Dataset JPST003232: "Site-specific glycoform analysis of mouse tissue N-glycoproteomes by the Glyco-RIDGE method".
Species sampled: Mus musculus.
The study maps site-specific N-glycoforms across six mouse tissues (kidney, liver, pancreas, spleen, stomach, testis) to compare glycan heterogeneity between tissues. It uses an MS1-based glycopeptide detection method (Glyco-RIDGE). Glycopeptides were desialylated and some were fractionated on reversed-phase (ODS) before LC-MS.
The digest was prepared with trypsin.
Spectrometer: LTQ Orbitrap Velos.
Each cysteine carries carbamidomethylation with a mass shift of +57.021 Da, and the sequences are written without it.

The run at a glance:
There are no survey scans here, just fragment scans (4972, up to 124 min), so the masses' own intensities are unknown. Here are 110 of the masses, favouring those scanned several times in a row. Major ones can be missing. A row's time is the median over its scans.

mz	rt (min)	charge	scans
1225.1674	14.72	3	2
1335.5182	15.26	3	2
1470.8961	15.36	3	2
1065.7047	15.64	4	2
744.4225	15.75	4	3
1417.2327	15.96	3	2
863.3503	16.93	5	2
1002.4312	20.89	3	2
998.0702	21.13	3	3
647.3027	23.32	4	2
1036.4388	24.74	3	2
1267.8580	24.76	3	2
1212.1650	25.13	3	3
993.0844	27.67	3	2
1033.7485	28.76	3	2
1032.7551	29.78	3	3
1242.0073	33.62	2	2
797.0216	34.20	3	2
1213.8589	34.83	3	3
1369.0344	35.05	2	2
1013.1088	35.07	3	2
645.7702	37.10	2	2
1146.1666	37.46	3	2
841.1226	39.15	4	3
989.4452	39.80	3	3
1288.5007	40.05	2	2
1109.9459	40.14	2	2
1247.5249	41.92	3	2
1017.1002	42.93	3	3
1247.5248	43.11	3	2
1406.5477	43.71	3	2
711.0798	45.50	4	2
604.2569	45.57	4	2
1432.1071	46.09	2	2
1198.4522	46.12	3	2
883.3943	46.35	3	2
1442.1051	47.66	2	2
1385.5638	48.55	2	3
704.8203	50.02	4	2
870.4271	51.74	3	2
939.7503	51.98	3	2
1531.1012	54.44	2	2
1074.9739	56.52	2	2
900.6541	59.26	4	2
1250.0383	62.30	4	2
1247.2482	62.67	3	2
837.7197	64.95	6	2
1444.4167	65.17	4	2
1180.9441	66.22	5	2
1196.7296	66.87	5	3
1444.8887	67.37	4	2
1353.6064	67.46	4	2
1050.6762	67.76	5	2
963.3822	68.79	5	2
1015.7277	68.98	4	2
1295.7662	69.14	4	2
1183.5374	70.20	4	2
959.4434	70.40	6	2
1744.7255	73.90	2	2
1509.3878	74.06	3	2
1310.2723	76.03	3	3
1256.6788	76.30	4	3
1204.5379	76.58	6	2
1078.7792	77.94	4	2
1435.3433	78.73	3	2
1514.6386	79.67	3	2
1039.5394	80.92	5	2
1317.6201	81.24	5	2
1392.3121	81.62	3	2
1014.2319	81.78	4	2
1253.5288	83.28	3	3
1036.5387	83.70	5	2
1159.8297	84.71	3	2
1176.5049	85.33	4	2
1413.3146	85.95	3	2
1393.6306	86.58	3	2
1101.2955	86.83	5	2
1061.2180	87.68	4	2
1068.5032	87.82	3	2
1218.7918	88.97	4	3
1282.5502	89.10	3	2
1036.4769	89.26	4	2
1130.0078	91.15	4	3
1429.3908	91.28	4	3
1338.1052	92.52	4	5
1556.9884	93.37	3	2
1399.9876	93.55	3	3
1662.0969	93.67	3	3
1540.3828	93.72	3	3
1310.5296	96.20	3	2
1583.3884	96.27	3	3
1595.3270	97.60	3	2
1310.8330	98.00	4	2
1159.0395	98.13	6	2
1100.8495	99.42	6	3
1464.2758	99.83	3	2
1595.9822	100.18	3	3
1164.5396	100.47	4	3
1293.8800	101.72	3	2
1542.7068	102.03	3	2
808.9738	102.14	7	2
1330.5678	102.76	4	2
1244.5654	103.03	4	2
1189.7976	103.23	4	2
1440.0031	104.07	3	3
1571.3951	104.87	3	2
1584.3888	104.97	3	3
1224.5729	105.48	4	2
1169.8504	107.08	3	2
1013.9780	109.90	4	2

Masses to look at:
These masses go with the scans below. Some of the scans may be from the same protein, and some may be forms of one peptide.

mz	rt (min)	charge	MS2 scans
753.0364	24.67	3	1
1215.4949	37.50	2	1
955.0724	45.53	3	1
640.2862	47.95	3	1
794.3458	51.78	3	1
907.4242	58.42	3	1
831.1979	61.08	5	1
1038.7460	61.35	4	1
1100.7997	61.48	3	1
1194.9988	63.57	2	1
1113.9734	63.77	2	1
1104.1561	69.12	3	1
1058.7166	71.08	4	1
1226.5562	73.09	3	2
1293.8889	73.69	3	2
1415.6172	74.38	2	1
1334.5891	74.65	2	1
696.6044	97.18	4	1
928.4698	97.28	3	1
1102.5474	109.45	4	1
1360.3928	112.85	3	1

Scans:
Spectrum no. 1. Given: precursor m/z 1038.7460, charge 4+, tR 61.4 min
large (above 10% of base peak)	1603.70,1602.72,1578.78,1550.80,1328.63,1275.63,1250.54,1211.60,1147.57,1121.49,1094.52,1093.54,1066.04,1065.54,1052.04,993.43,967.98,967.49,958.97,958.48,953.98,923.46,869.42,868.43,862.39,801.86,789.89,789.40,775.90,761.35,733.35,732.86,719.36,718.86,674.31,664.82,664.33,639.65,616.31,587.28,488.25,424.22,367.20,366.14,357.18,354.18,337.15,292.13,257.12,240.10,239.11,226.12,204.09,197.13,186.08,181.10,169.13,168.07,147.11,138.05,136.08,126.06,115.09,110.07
Interpreted peaks:
Imm-H: 110.07
Imm-Y: 136.08
y1: 147.11
internal-PV-28: 169.13
internal-PV: 197.13
internal-QP: 226.12
internal-QQ: 257.12
internal-YQ: 292.13
internal-QQP: 354.18
internal-PTSA: 357.18
y3: 367.20
y4: 424.22
internal-PVYQ: 488.25
y5: 587.28
internal-PVYQQ: 616.31
b11^2+: 664.82
y6: 674.31
b12^2+: 733.35
y7: 761.35
b13^2+: 789.89
y14^2+: 801.86
y8: 862.39
b7: 868.43
b16-18^2+: 923.46
b17-18^2+: 958.97
b17^2+: 967.98
y9: 993.43
b19^2+: 1066.04
b9: 1094.52
y10: 1121.49
b20^2+: 1147.57
b21^2+: 1211.60
b22^2+: 1275.63
b11: 1328.63
b13: 1578.78
y14: 1602.72
Match: RPTEQQQPQ(deam)PHHIPTSAPVYQQPQQQQMTSSYGGYK (confidence 45%); alternatively RPTEQ(deam)QQPQPHHIPTSAPVYQQPQQQQMTSSYGGYK (confidence 15%); alternatively RPTEQQQ(deam)PQPHHIPTSAPVYQQPQQQQMTSSYGGYK (confidence 15%); alternatively RPTEQQ(deam)QPQPHHIPTSAPVYQQPQQQQMTSSYGGYK (confidence 15%)
Source protein: LIM and SH3 domain protein 1 (Lasp1, Q61792)

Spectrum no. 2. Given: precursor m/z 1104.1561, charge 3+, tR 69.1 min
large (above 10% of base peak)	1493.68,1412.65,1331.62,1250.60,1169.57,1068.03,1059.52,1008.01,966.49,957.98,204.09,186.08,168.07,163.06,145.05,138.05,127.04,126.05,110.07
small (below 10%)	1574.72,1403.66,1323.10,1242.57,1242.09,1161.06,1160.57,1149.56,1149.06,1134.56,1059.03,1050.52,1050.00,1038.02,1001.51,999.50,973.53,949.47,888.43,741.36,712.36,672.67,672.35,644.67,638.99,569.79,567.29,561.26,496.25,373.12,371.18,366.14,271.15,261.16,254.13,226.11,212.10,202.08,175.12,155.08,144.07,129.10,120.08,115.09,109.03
Interpreted peaks:
Imm-H: 110.07
Imm-F: 120.08
HexNAc fragment oxonium: 138.05
HexNAc fragment oxonium: 144.07
HexNAc-2H2O oxonium: 168.07
y1: 175.12
HexNAc-H2O oxonium: 186.08
HexNAc oxonium: 204.09
internal-NP: 212.10
b2-17: 254.13
b2: 271.15
HexHexNAc oxonium: 366.14
b7^2+: 371.18
y4: 496.25
y5: 567.29
b10^2+: 569.79
Y0^3+: 644.67
Y1^3+: 712.36
b7: 741.36
b8: 888.43
Y0^2+: 966.49
b9: 1001.51
Y1^2+: 1068.03
Y2^2+: 1169.57
Y3^2+: 1250.60
Y4^2+: 1331.62
Y5^2+: 1412.65
Match: RNPSANTFLHLN(HexNAc2Hex6)ASSFR (confidence 90%)
Source protein: Hyaluronidase-2 (Hyal2, O35632)

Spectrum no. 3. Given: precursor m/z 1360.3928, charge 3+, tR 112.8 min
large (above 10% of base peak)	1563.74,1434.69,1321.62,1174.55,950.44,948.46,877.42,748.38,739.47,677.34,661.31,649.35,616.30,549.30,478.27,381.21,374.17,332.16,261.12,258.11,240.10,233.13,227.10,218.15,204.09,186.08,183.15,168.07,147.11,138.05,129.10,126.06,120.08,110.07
Interpreted peaks:
Imm-H: 110.07
Imm-F: 120.08
y1-18: 129.10
y1: 147.11
y2: 218.15
internal-PE: 227.10
internal-PY-28: 233.13
internal-EQ-18: 240.10
internal-EQ: 258.11
internal-PY: 261.12
internal-APY: 332.16
internal-PEF: 374.17
y3: 381.21
y4: 478.27
y5: 549.30
internal-PEFIE: 616.30
a6: 649.35
b12^2+: 661.31
b6: 677.34
b7: 748.38
b8: 877.42
b9: 948.46
b11: 1174.55
b12: 1321.62
b14: 1563.74
Match: (pyro)-QFAPIHAEAPEFIEMSVEQEILVTGIKVVDLLAPYAK (confidence 90%)
Source protein: ATP synthase F(1) complex catalytic subunit beta, mitochondrial (Atp5f1b, P56480)

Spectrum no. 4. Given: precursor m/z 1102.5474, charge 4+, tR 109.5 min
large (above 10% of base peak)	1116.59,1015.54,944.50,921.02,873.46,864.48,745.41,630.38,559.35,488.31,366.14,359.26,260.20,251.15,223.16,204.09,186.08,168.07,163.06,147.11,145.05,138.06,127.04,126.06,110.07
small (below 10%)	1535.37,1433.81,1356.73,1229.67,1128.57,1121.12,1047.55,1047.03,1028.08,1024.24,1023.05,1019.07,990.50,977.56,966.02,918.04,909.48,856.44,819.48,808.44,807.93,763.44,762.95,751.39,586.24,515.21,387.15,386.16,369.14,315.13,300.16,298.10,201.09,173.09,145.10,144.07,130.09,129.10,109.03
Interpreted peaks: none made
Match: not identified

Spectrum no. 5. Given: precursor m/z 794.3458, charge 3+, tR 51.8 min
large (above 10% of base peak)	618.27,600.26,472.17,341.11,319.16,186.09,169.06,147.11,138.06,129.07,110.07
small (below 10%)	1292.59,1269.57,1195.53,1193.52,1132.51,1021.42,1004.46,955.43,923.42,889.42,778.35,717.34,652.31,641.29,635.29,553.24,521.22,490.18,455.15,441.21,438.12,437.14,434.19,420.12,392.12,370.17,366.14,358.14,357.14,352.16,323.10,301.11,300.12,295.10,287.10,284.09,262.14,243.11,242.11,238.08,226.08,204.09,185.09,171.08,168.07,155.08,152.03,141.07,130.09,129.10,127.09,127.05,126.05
Interpreted peaks:
Imm-H: 110.07
internal-PG-28: 127.09
internal-GA: 129.07
y1-18: 129.10
y1-17: 130.09
y1: 147.11
internal-PG: 155.08
b2-17: 169.06
internal-PS: 185.09
b2: 186.09
b3-17: 226.08
internal-PGS: 242.11
b3: 243.11
y2: 262.14
internal-GDN: 287.10
internal-PSD: 300.12
internal-QGD: 301.11
y3: 319.16
b4-17: 341.11
internal-PSDG: 357.14
b4: 358.14
internal-PGSQ: 370.17
y4: 434.19
internal-PGSQA: 441.21
b5-17: 455.15
internal-PSDGD: 472.17
y5: 521.22
y6-18: 600.26
y6: 618.27
y13^2+: 635.29
y7: 717.34
y9: 889.42
y20^2+: 955.43
y10: 1004.46
y12: 1132.51
y13: 1269.57
Match: GQGDNPGSQAAEHGADTAVPSDGDK (confidence 99%)
Source protein: Heat shock 70 kDa protein 4 (Hspa4, Q61316)

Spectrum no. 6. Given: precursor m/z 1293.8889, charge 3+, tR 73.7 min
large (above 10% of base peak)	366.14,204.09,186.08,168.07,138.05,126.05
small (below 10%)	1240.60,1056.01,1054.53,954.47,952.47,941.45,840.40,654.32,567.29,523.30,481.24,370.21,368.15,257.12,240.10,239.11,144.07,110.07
Interpreted peaks:
Imm-H: 110.07
HexNAc fragment oxonium: 138.05
HexNAc fragment oxonium: 144.07
HexNAc-2H2O oxonium: 168.07
HexNAc-H2O oxonium: 186.08
HexNAc oxonium: 204.09
HexHexNAc oxonium: 366.14
y5: 567.29
y6: 654.32
y7: 840.40
y8: 941.45
Y0^2+: 954.47
y9: 1054.53
Y1^2+: 1056.01
y10: 1240.60
Match: IPNNTQWITWSPEGHK plus an N-glycan near 1972 Da; its composition is open (confidence 90%)
Source protein: Dipeptidyl peptidase 4 (Dpp4, P28843)

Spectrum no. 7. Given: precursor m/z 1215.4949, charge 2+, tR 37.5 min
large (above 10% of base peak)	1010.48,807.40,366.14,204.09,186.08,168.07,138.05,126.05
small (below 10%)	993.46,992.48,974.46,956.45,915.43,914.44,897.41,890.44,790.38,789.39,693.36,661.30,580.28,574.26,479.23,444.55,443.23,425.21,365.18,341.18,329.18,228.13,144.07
Interpreted peaks:
HexNAc fragment oxonium: 138.05
HexNAc fragment oxonium: 144.07
HexNAc-2H2O oxonium: 168.07
HexNAc-H2O oxonium: 186.08
HexNAc oxonium: 204.09
b2: 228.13
b3: 329.18
y3: 365.18
HexHexNAc oxonium: 366.14
b4-18: 425.21
b4: 443.23
y4: 479.23
b5: 574.26
y5: 580.28
b6: 661.30
y6: 693.36
Y0: 807.40
Y1: 1010.48
Match: NLTNMSK plus an N-glycan of composition HexNAc4Hex5 (+1622.582 Da), site not determined (confidence 90%)
Source protein: Inter-alpha-trypsin inhibitor heavy chain H1 (Itih1, Q61702)

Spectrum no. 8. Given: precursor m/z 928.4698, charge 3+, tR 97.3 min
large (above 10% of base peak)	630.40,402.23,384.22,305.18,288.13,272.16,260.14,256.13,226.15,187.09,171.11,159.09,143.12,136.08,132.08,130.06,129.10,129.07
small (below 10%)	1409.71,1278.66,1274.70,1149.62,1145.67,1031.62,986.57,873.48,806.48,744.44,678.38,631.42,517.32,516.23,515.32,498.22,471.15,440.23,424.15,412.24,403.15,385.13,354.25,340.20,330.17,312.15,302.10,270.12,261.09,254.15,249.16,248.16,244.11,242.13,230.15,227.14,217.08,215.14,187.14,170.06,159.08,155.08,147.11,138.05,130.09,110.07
Interpreted peaks:
y1-18: 129.10
y1-17: 130.09
Imm-Y: 136.08
a2: 143.12
y1: 147.11
internal-PG: 155.08
internal-GT: 159.08
Imm-W: 159.09
b2: 171.11
internal-IT-28: 187.14
internal-IT: 215.14
internal-DT: 217.08
internal-PK: 226.15
y2-18: 230.15
internal-WG: 244.11
y2: 248.16
y5-18^2+: 249.16
b3-18: 254.15
internal-PGT: 256.13
internal-TW-28: 260.14
internal-ME: 261.09
internal-TW-18: 270.12
b3: 272.16
internal-TW: 288.13
internal-GED: 302.10
y3: 305.18
internal-DTL: 330.17
internal-NPK: 340.20
internal-PKK: 354.25
y4-18: 384.22
y4: 402.23
internal-GEDT: 403.15
internal-MEY: 424.15
b4-18: 440.23
y5: 515.32
internal-PKKY: 517.32
internal-PKKYI: 630.40
y6: 678.38
y7: 806.48
y9: 1031.62
y10: 1145.67
y11: 1274.70
Match: GITWGEDTLMEYLENPKKYIPGTK (confidence 99%)
Source protein: Cytochrome c, somatic (Cycs, P62897)

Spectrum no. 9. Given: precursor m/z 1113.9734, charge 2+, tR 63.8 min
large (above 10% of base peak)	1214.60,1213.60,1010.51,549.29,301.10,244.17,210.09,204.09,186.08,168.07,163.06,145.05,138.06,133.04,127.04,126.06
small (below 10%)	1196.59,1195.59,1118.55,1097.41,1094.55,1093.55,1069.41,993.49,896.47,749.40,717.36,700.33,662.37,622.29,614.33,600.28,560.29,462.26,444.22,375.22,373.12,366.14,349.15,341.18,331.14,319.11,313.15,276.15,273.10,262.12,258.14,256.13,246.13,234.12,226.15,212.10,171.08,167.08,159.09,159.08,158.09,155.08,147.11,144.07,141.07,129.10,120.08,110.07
Interpreted peaks:
Imm-F: 120.08
y1-18: 129.10
HexNAc fragment oxonium: 138.06
HexNAc fragment oxonium: 144.07
y1: 147.11
HexNAc-2H2O oxonium: 168.07
HexNAc-H2O oxonium: 186.08
HexNAc oxonium: 204.09
a2: 234.12
y2-18: 258.14
b2: 262.12
y2: 276.15
b3-18: 331.14
b3: 349.15
HexHexNAc oxonium: 366.14
y3: 375.22
b4-18: 444.22
y4: 462.26
y5: 549.29
y6: 662.37
b7-18: 717.36
y7: 749.40
y8: 896.47
Y0: 1010.51
Y1: 1213.60
Y1 13C: 1214.60
Match: N(HexNAc2Hex5)FSLSSVEK (confidence 90%)
Source protein: Ectonucleotide pyrophosphatase/phosphodiesterase family member 3 (Enpp3, Q6DYE8)

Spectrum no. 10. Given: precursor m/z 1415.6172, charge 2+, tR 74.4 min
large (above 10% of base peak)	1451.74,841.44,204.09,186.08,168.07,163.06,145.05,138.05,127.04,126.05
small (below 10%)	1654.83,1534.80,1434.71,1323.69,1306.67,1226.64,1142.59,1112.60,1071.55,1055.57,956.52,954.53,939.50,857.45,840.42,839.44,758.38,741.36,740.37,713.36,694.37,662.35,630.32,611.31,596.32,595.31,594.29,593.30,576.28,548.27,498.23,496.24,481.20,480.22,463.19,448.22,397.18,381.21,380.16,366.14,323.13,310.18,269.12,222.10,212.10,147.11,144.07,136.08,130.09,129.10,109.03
Interpreted peaks:
y1-18: 129.10
y1-17: 130.09
Imm-Y: 136.08
HexNAc fragment oxonium: 138.05
HexNAc fragment oxonium: 144.07
y1: 147.11
HexNAc-2H2O oxonium: 168.07
HexNAc-H2O oxonium: 186.08
HexNAc oxonium: 204.09
internal-PN: 212.10
internal-GPN: 269.12
y2: 310.18
b4-17: 323.13
HexHexNAc oxonium: 366.14
b5-17: 380.16
y3: 381.21
b5: 397.18
b6-18: 480.22
b6-17: 481.20
y4: 496.24
b6: 498.23
b7-18: 593.30
b7-17: 594.29
y5: 595.31
b7: 611.31
internal-PNGTLF: 630.32
y12^2+: 662.35
y6: 694.37
b8-18: 740.37
b8-17: 741.36
b8: 758.38
b9-18: 839.44
b9-17: 840.42
y7: 841.44
b9: 857.45
y8: 954.53
b10: 956.52
y9: 1055.57
b11: 1071.55
y10: 1112.60
b12: 1142.59
y11: 1226.64
y12-17: 1306.67
y12: 1323.69
Y0: 1451.74
Y1: 1654.83
Match: AGPN(HexNAc2Hex6)GTLFVVDAYK (confidence 90%)
Source protein: Adipocyte plasma membrane-associated protein (Apmap, Q9D7N9)

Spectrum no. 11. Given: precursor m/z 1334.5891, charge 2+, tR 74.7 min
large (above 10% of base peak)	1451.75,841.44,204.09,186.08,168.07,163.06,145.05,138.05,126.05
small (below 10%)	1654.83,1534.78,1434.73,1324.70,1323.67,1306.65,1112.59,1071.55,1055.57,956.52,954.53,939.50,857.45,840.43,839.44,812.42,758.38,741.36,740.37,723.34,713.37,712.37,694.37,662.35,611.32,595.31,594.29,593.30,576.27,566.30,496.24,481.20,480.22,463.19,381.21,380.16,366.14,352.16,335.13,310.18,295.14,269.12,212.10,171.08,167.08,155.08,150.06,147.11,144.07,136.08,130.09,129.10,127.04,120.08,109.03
Interpreted peaks:
Imm-F: 120.08
y1-18: 129.10
y1-17: 130.09
Imm-Y: 136.08
HexNAc fragment oxonium: 138.05
HexNAc fragment oxonium: 144.07
y1: 147.11
internal-GP: 155.08
HexNAc-2H2O oxonium: 168.07
HexNAc-H2O oxonium: 186.08
HexNAc oxonium: 204.09
internal-PN: 212.10
internal-GPN: 269.12
y2: 310.18
HexHexNAc oxonium: 366.14
b5-17: 380.16
y3: 381.21
b6-18: 480.22
b6-17: 481.20
y4: 496.24
b7-18: 593.30
b7-17: 594.29
y5: 595.31
b7: 611.32
y12^2+: 662.35
y6: 694.37
b8-18: 740.37
b8-17: 741.36
b8: 758.38
b9-18: 839.44
b9-17: 840.43
y7: 841.44
b9: 857.45
b10-17: 939.50
y8: 954.53
b10: 956.52
y9: 1055.57
b11: 1071.55
y10: 1112.59
y12-17: 1306.65
Y0: 1451.75
Y1: 1654.83
Match: AGPN(HexNAc2Hex5)GTLFVVDAYK (confidence 90%)
Source protein: Adipocyte plasma membrane-associated protein (Apmap, Q9D7N9)

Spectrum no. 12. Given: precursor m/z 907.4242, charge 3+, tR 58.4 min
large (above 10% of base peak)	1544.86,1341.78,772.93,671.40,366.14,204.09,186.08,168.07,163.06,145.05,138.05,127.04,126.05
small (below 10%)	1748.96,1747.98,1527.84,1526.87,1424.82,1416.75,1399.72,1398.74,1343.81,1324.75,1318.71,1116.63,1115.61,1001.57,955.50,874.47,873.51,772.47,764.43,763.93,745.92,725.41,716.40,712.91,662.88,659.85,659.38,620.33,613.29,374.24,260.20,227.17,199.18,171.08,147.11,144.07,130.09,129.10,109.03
Interpreted peaks:
y1-18: 129.10
y1-17: 130.09
HexNAc fragment oxonium: 138.05
HexNAc fragment oxonium: 144.07
y1: 147.11
HexNAc-2H2O oxonium: 168.07
HexNAc-H2O oxonium: 186.08
a2: 199.18
HexNAc oxonium: 204.09
b2: 227.17
y2: 260.20
HexHexNAc oxonium: 366.14
y3: 374.24
y5: 659.38
Y0^2+: 671.40
y6: 772.47
Y1^2+: 772.93
y7: 873.51
Y2^2+: 874.47
Y3^2+: 955.50
y8: 1001.57
y9: 1115.61
Y0: 1341.78
Y1: 1544.86
Match: LLN(HexNAc2Hex6)QTLRENLK (confidence 90%)
Source protein: Prenylcysteine oxidase 1 (Pcyox1, Q9CQF9)

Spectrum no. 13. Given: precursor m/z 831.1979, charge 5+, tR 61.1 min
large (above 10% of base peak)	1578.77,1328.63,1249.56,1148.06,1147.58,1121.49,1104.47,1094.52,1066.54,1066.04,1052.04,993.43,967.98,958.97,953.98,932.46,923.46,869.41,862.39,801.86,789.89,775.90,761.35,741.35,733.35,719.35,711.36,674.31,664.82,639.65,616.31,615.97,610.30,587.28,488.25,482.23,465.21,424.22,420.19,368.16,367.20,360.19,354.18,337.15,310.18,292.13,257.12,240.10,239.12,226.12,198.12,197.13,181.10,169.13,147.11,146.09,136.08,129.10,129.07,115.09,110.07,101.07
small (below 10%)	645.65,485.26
Interpreted peaks:
Imm-Q: 101.07
Imm-H: 110.07
y1-18: 129.10
Imm-Y: 136.08
y1: 147.11
internal-PV-28: 169.13
internal-PV: 197.13
internal-QP-28: 198.12
internal-QP: 226.12
internal-QQ: 257.12
internal-YQ: 292.13
y2: 310.18
internal-QQP: 354.18
internal-PVY: 360.19
y3: 367.20
internal-YQQ: 420.19
y4: 424.22
internal-QQPQ: 482.23
internal-PHHI: 485.26
internal-PVYQ: 488.25
y5: 587.28
internal-PQQQQ: 610.30
internal-PVYQQ: 616.31
b17^3+: 645.65
b11^2+: 664.82
y6: 674.31
b12^2+: 733.35
b6: 741.35
y7: 761.35
b13^2+: 789.89
y14^2+: 801.86
y8: 862.39
b7: 869.41
b16-18^2+: 923.46
b16^2+: 932.46
b17-18^2+: 958.97
b17^2+: 967.98
y9: 993.43
b19^2+: 1066.04
b19^2+ 13C: 1066.54
b9: 1094.52
y10-17: 1104.47
y10: 1121.49
b20^2+: 1147.58
y11: 1249.56
b11: 1328.63
b13: 1578.77
Match: RPTEQ(deam)QQPQPHHIPTSAPVYQQPQQQQMTSSYGGYK (confidence 50%); alternatively RPTEQQ(deam)QPQPHHIPTSAPVYQQPQQQQMTSSYGGYK (confidence 45%)
Source protein: LIM and SH3 domain protein 1 (Lasp1, Q61792)

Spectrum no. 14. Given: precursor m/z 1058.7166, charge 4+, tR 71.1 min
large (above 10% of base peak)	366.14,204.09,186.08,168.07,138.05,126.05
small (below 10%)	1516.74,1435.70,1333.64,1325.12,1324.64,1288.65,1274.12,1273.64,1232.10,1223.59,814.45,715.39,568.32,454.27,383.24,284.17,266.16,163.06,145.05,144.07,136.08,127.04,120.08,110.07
Interpreted peaks:
Imm-H: 110.07
Imm-F: 120.08
HexNAc fragment oxonium: 138.05
HexNAc fragment oxonium: 144.07
HexNAc-2H2O oxonium: 168.07
HexNAc-H2O oxonium: 186.08
HexNAc oxonium: 204.09
y2-18: 266.16
y2: 284.17
HexHexNAc oxonium: 366.14
y3: 383.24
y4: 454.27
y5: 568.32
y6: 715.39
y7: 814.45
Y0^2+: 1232.10
Y1^2+: 1333.64
Match: FQNSSFHVNSETGTLVFNAVHK, glycosylated (about 1769 Da of glycan, composition uncertain) (confidence 90%)
Source protein: Junctional adhesion molecule C (Jam3, Q9D8B7)

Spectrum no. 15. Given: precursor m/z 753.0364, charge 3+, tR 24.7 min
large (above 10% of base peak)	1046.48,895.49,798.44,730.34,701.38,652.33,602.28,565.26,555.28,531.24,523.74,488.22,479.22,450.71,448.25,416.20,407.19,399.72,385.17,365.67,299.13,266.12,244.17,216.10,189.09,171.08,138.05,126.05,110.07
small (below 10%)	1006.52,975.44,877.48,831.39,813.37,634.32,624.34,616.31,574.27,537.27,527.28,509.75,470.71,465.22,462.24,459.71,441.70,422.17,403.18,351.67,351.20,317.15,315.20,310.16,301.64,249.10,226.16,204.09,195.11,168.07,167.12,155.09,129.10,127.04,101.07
Interpreted peaks:
Imm-Q: 101.07
Imm-H: 110.07
y1-18: 129.10
internal-PP-28: 167.12
internal-TS-18: 171.08
internal-TS: 189.09
internal-PP: 195.11
internal-SQ: 216.10
y2-18: 226.16
y2: 244.17
b2-17: 249.10
b2: 266.12
internal-QTS-18: 299.13
b5^2+: 301.64
y3: 315.20
internal-QTS: 317.15
y7^2+: 351.20
b6^2+: 365.67
b3-18: 385.17
y8^2+: 399.72
b3: 403.18
b7-18^2+: 407.19
b7^2+: 416.20
y9^2+: 448.25
b8-18^2+: 450.71
b8^2+: 459.71
internal-QHQA: 465.22
b9-18^2+: 479.22
b9^2+: 488.22
b10^2+: 523.74
b4: 531.24
internal-PPSTTA: 555.28
b11-18^2+: 565.26
b11^2+: 574.27
b5: 602.28
y7: 701.38
b6: 730.34
y8: 798.44
b7-18: 813.37
b7: 831.39
y9-18: 877.48
y9: 895.49
b9: 975.44
y10-17: 1006.52
b10: 1046.48
Match: HQHQAQTSGATSQPPPSTTAPK (confidence 99%)
Source protein: Myosin XVB (Myo15b, I7HPW8)

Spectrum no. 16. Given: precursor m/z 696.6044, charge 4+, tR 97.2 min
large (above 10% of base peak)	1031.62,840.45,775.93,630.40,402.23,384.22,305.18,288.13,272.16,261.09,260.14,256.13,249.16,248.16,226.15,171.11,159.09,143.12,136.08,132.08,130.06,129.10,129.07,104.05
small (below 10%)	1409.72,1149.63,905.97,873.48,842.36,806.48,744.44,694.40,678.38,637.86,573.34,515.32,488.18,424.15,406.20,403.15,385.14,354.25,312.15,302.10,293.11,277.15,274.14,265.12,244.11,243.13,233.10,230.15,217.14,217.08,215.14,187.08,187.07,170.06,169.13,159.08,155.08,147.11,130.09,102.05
The same neutral mass as scan 8, in a different charge state and at about the same time. Shared peaks include scan 8's y1, y2, y3, y4, y5, y6, y7 and y9.
Interpreted peaks:
Imm-E: 102.05
Imm-M: 104.05
y1-18: 129.10
y1-17: 130.09
Imm-Y: 136.08
a2: 143.12
y1: 147.11
internal-PG: 155.08
internal-GT: 159.08
Imm-W: 159.09
b2: 171.11
internal-IT: 215.14
internal-DT: 217.08
internal-PK: 226.15
y2-18: 230.15
internal-ME-28: 233.10
internal-LE: 243.13
internal-WG: 244.11
y2: 248.16
y5-18^2+: 249.16
internal-PGT: 256.13
internal-TW-28: 260.14
internal-ME: 261.09
internal-EY-28: 265.12
b3: 272.16
internal-YL: 277.15
internal-TW: 288.13
internal-EY: 293.11
internal-GED: 302.10
y3: 305.18
internal-PKK: 354.25
y4-18: 384.22
y4: 402.23
internal-GEDT: 403.15
internal-EYL: 406.20
internal-MEY: 424.15
y5: 515.32
y10^2+: 573.34
internal-PKKYI: 630.40
y11^2+: 637.86
y6: 678.38
y12^2+: 694.40
y13^2+: 775.93
y7: 806.48
y14^2+: 840.45
b8-18: 842.36
y15^2+: 905.97
y9: 1031.62
Match: GITWGEDTLMEYLENPKKYIPGTK (confidence 99%)
Source protein: Cytochrome c, somatic (Cycs, P62897)

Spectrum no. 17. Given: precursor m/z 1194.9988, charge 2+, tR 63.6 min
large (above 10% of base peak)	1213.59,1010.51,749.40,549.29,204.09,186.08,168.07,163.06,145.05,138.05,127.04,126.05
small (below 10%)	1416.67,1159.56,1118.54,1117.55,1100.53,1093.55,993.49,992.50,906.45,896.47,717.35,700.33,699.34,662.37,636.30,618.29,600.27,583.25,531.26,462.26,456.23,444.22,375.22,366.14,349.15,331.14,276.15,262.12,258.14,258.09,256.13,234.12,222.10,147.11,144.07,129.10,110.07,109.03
Interpreted peaks:
y1-18: 129.10
HexNAc fragment oxonium: 138.05
HexNAc fragment oxonium: 144.07
y1: 147.11
HexNAc-2H2O oxonium: 168.07
HexNAc-H2O oxonium: 186.08
HexNAc oxonium: 204.09
a2: 234.12
y2-18: 258.14
b2: 262.12
y2: 276.15
b3-18: 331.14
b3: 349.15
HexHexNAc oxonium: 366.14
y3: 375.22
b4-18: 444.22
y4: 462.26
b5-18: 531.26
y5: 549.29
b6-18: 618.29
b6: 636.30
y6: 662.37
b7-18: 717.35
y7: 749.40
y8: 896.47
Y0: 1010.51
Y1: 1213.59
Y2: 1416.67
Match: N(HexNAc2Hex6)FSLSSVEK (confidence 90%)
Source protein: Ectonucleotide pyrophosphatase/phosphodiesterase family member 3 (Enpp3, Q6DYE8)

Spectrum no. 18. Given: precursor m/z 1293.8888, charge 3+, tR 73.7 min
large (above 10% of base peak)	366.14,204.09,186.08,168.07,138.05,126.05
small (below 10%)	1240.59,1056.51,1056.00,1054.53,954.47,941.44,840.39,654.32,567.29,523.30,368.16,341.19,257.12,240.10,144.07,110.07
Interpreted peaks:
Imm-H: 110.07
HexNAc fragment oxonium: 138.05
HexNAc fragment oxonium: 144.07
HexNAc-2H2O oxonium: 168.07
HexNAc-H2O oxonium: 186.08
HexNAc oxonium: 204.09
y3: 341.19
HexHexNAc oxonium: 366.14
y5: 567.29
y6: 654.32
y7: 840.39
y8: 941.44
Y0^2+: 954.47
y9: 1054.53
Y1^2+: 1056.00
Y1^2+ 13C: 1056.51
y10: 1240.59
Match: IPNNTQWITWSPEGHK, glycosylated (about 1972 Da of glycan, composition uncertain) (confidence 90%)
Source protein: Dipeptidyl peptidase 4 (Dpp4, P28843)

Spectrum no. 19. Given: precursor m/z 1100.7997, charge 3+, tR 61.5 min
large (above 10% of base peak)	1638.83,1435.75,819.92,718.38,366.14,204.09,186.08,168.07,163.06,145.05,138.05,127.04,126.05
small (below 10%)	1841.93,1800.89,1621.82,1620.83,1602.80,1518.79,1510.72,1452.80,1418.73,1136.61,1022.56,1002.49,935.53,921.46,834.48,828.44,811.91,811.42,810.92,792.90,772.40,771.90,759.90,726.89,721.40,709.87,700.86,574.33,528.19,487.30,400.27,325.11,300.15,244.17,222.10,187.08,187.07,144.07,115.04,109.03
Interpreted peaks:
HexNAc fragment oxonium: 138.05
HexNAc fragment oxonium: 144.07
HexNAc-2H2O oxonium: 168.07
HexNAc-H2O oxonium: 186.08
b2: 187.07
HexNAc oxonium: 204.09
y2: 244.17
b3: 300.15
HexHexNAc oxonium: 366.14
y3: 400.27
y4: 487.30
Hex2HexNAc oxonium: 528.19
y5: 574.33
Y0^2+: 718.38
y6: 721.40
Y1^2+: 819.92
y7: 834.48
Y2^2+: 921.46
y8: 935.53
Y3^2+: 1002.49
y9: 1022.56
y10: 1136.61
Y0: 1435.75
Y1: 1638.83
Match: GELN(HexNAc2Hex9)STLFSSRPK (confidence 90%)
Source protein: Prenylcysteine oxidase 1 (Pcyox1, Q9CQF9)

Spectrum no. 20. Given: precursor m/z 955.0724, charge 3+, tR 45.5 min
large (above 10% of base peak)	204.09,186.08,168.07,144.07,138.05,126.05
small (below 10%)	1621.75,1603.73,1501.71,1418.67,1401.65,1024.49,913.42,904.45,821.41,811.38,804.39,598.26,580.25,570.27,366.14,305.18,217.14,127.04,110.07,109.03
Interpreted peaks: none made
Match: unknown

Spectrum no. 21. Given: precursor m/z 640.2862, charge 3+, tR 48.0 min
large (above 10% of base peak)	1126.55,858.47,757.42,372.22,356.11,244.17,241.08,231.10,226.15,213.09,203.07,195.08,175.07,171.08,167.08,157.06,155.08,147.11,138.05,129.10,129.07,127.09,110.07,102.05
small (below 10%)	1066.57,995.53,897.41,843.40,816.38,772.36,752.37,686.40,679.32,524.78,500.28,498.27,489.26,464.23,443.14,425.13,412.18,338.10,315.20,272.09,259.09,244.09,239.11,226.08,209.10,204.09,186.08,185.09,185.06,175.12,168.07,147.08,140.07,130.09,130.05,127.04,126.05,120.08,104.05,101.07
Interpreted peaks:
Imm-Q: 101.07
a1: 102.05
Imm-M: 104.05
Imm-H: 110.07
internal-GA: 129.07
y1-18: 129.10
y1-17: 130.09
internal-SS-28: 147.08
y1: 147.11
internal-SS-18: 157.06
internal-SS: 175.07
internal-DS-18: 185.06
internal-DS: 203.07
internal-AH: 209.10
y2-18: 226.15
a2: 231.10
internal-HT: 239.11
b2-18: 241.08
y2: 244.17
b2: 259.09
y3: 315.20
b3-18: 356.11
y4: 372.22
b4-18: 443.14
y10-18^2+: 489.26
y10^2+: 498.27
y5: 500.28
y11-18^2+: 524.78
y8: 757.42
y9: 858.47
y10: 995.53
y11: 1066.57
Match: EEDSSSSMAHTASVQGAPK (confidence 99%)
Source protein: WASH complex subunit 1 (Washc1, Q8VDD8)

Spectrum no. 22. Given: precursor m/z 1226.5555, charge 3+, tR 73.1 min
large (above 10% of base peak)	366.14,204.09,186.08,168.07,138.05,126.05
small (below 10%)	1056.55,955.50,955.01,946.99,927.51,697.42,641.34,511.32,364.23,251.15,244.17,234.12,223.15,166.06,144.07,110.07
Interpreted peaks:
Imm-H: 110.07
HexNAc fragment oxonium: 138.05
HexNAc fragment oxonium: 144.07
HexNAc-2H2O oxonium: 168.07
HexNAc-H2O oxonium: 186.08
HexNAc oxonium: 204.09
a2: 223.15
y2: 244.17
b2: 251.15
b3: 364.23
HexHexNAc oxonium: 366.14
y5: 511.32
b5: 641.34
y7: 697.42
y9: 927.51
Y0^2+: 955.01
Y0^2+ 13C: 955.50
Y1^2+: 1056.55
Match: LHINYNNLTESVGPLPK, glycosylated (about 1769 Da of glycan, composition uncertain) (confidence 90%)
Source protein: Lumican (Lum, P51885)

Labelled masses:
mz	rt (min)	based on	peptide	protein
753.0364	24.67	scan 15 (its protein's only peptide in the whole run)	HQHQAQTSGATSQPPPSTTAPK	Myo15b (rests on one peptide)
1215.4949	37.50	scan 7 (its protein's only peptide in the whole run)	NLTNMSK + an N-glycan of composition HexNAc4Hex5 (+1622.582 Da) (site open)	Itih1 (rests on one peptide)
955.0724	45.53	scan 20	unknown	-
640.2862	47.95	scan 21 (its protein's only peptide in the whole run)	EEDSSSSMAHTASVQGAPK	Washc1 (rests on one peptide)
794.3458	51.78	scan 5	GQGDNPGSQAAEHGADTAVPSDGDK	Hspa4
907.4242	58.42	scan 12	LLN(HexNAc2Hex6)QTLRENLK	Pcyox1
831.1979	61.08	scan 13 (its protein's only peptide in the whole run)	RPTEQ(deam)QQPQPHHIPTSAPVYQQPQQQQMTSSYGGYK (site uncertain)	Lasp1 (rests on one peptide)
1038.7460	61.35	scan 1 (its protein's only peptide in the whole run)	RPTEQQQPQ(deam)PHHIPTSAPVYQQPQQQQMTSSYGGYK (site uncertain)	Lasp1 (rests on one peptide)
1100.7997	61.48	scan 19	GELN(HexNAc2Hex9)STLFSSRPK	Pcyox1
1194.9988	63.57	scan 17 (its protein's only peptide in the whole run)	N(HexNAc2Hex6)FSLSSVEK	Enpp3 (rests on one peptide)
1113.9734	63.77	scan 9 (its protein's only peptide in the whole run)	N(HexNAc2Hex5)FSLSSVEK	Enpp3 (rests on one peptide)
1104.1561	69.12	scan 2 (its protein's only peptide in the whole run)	RNPSANTFLHLN(HexNAc2Hex6)ASSFR	Hyal2 (rests on one peptide)
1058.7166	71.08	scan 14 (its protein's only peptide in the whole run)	FQNSSFHVNSETGTLVFNAVHK with an N-glycan of about 1769 Da, composition not settled	Jam3 (rests on one peptide)
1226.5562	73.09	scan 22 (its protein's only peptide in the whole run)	LHINYNNLTESVGPLPK, glycosylated (about 1769 Da of glycan, composition uncertain)	Lum (rests on one peptide)
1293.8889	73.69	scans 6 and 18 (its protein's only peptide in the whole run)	IPNNTQWITWSPEGHK carrying about 1972 Da of N-glycan of unsettled composition	Dpp4 (rests on one peptide)
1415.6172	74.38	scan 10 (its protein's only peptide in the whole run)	AGPN(HexNAc2Hex6)GTLFVVDAYK	Apmap (rests on one peptide)
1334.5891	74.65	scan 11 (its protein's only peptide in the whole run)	AGPN(HexNAc2Hex5)GTLFVVDAYK	Apmap (rests on one peptide)
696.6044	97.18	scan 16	GITWGEDTLMEYLENPKKYIPGTK	Cycs
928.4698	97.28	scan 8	GITWGEDTLMEYLENPKKYIPGTK	Cycs
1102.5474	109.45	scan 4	unknown	-
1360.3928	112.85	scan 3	(pyro)-QFAPIHAEAPEFIEMSVEQEILVTGIKVVDLLAPYAK	Atp5f1b

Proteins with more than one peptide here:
- Scans 12 and 19: 2 peptides of Prenylcysteine oxidase 1 (Pcyox1, Q9CQF9). These scans cover residues 194-204 and 350-362 of its 505 residues.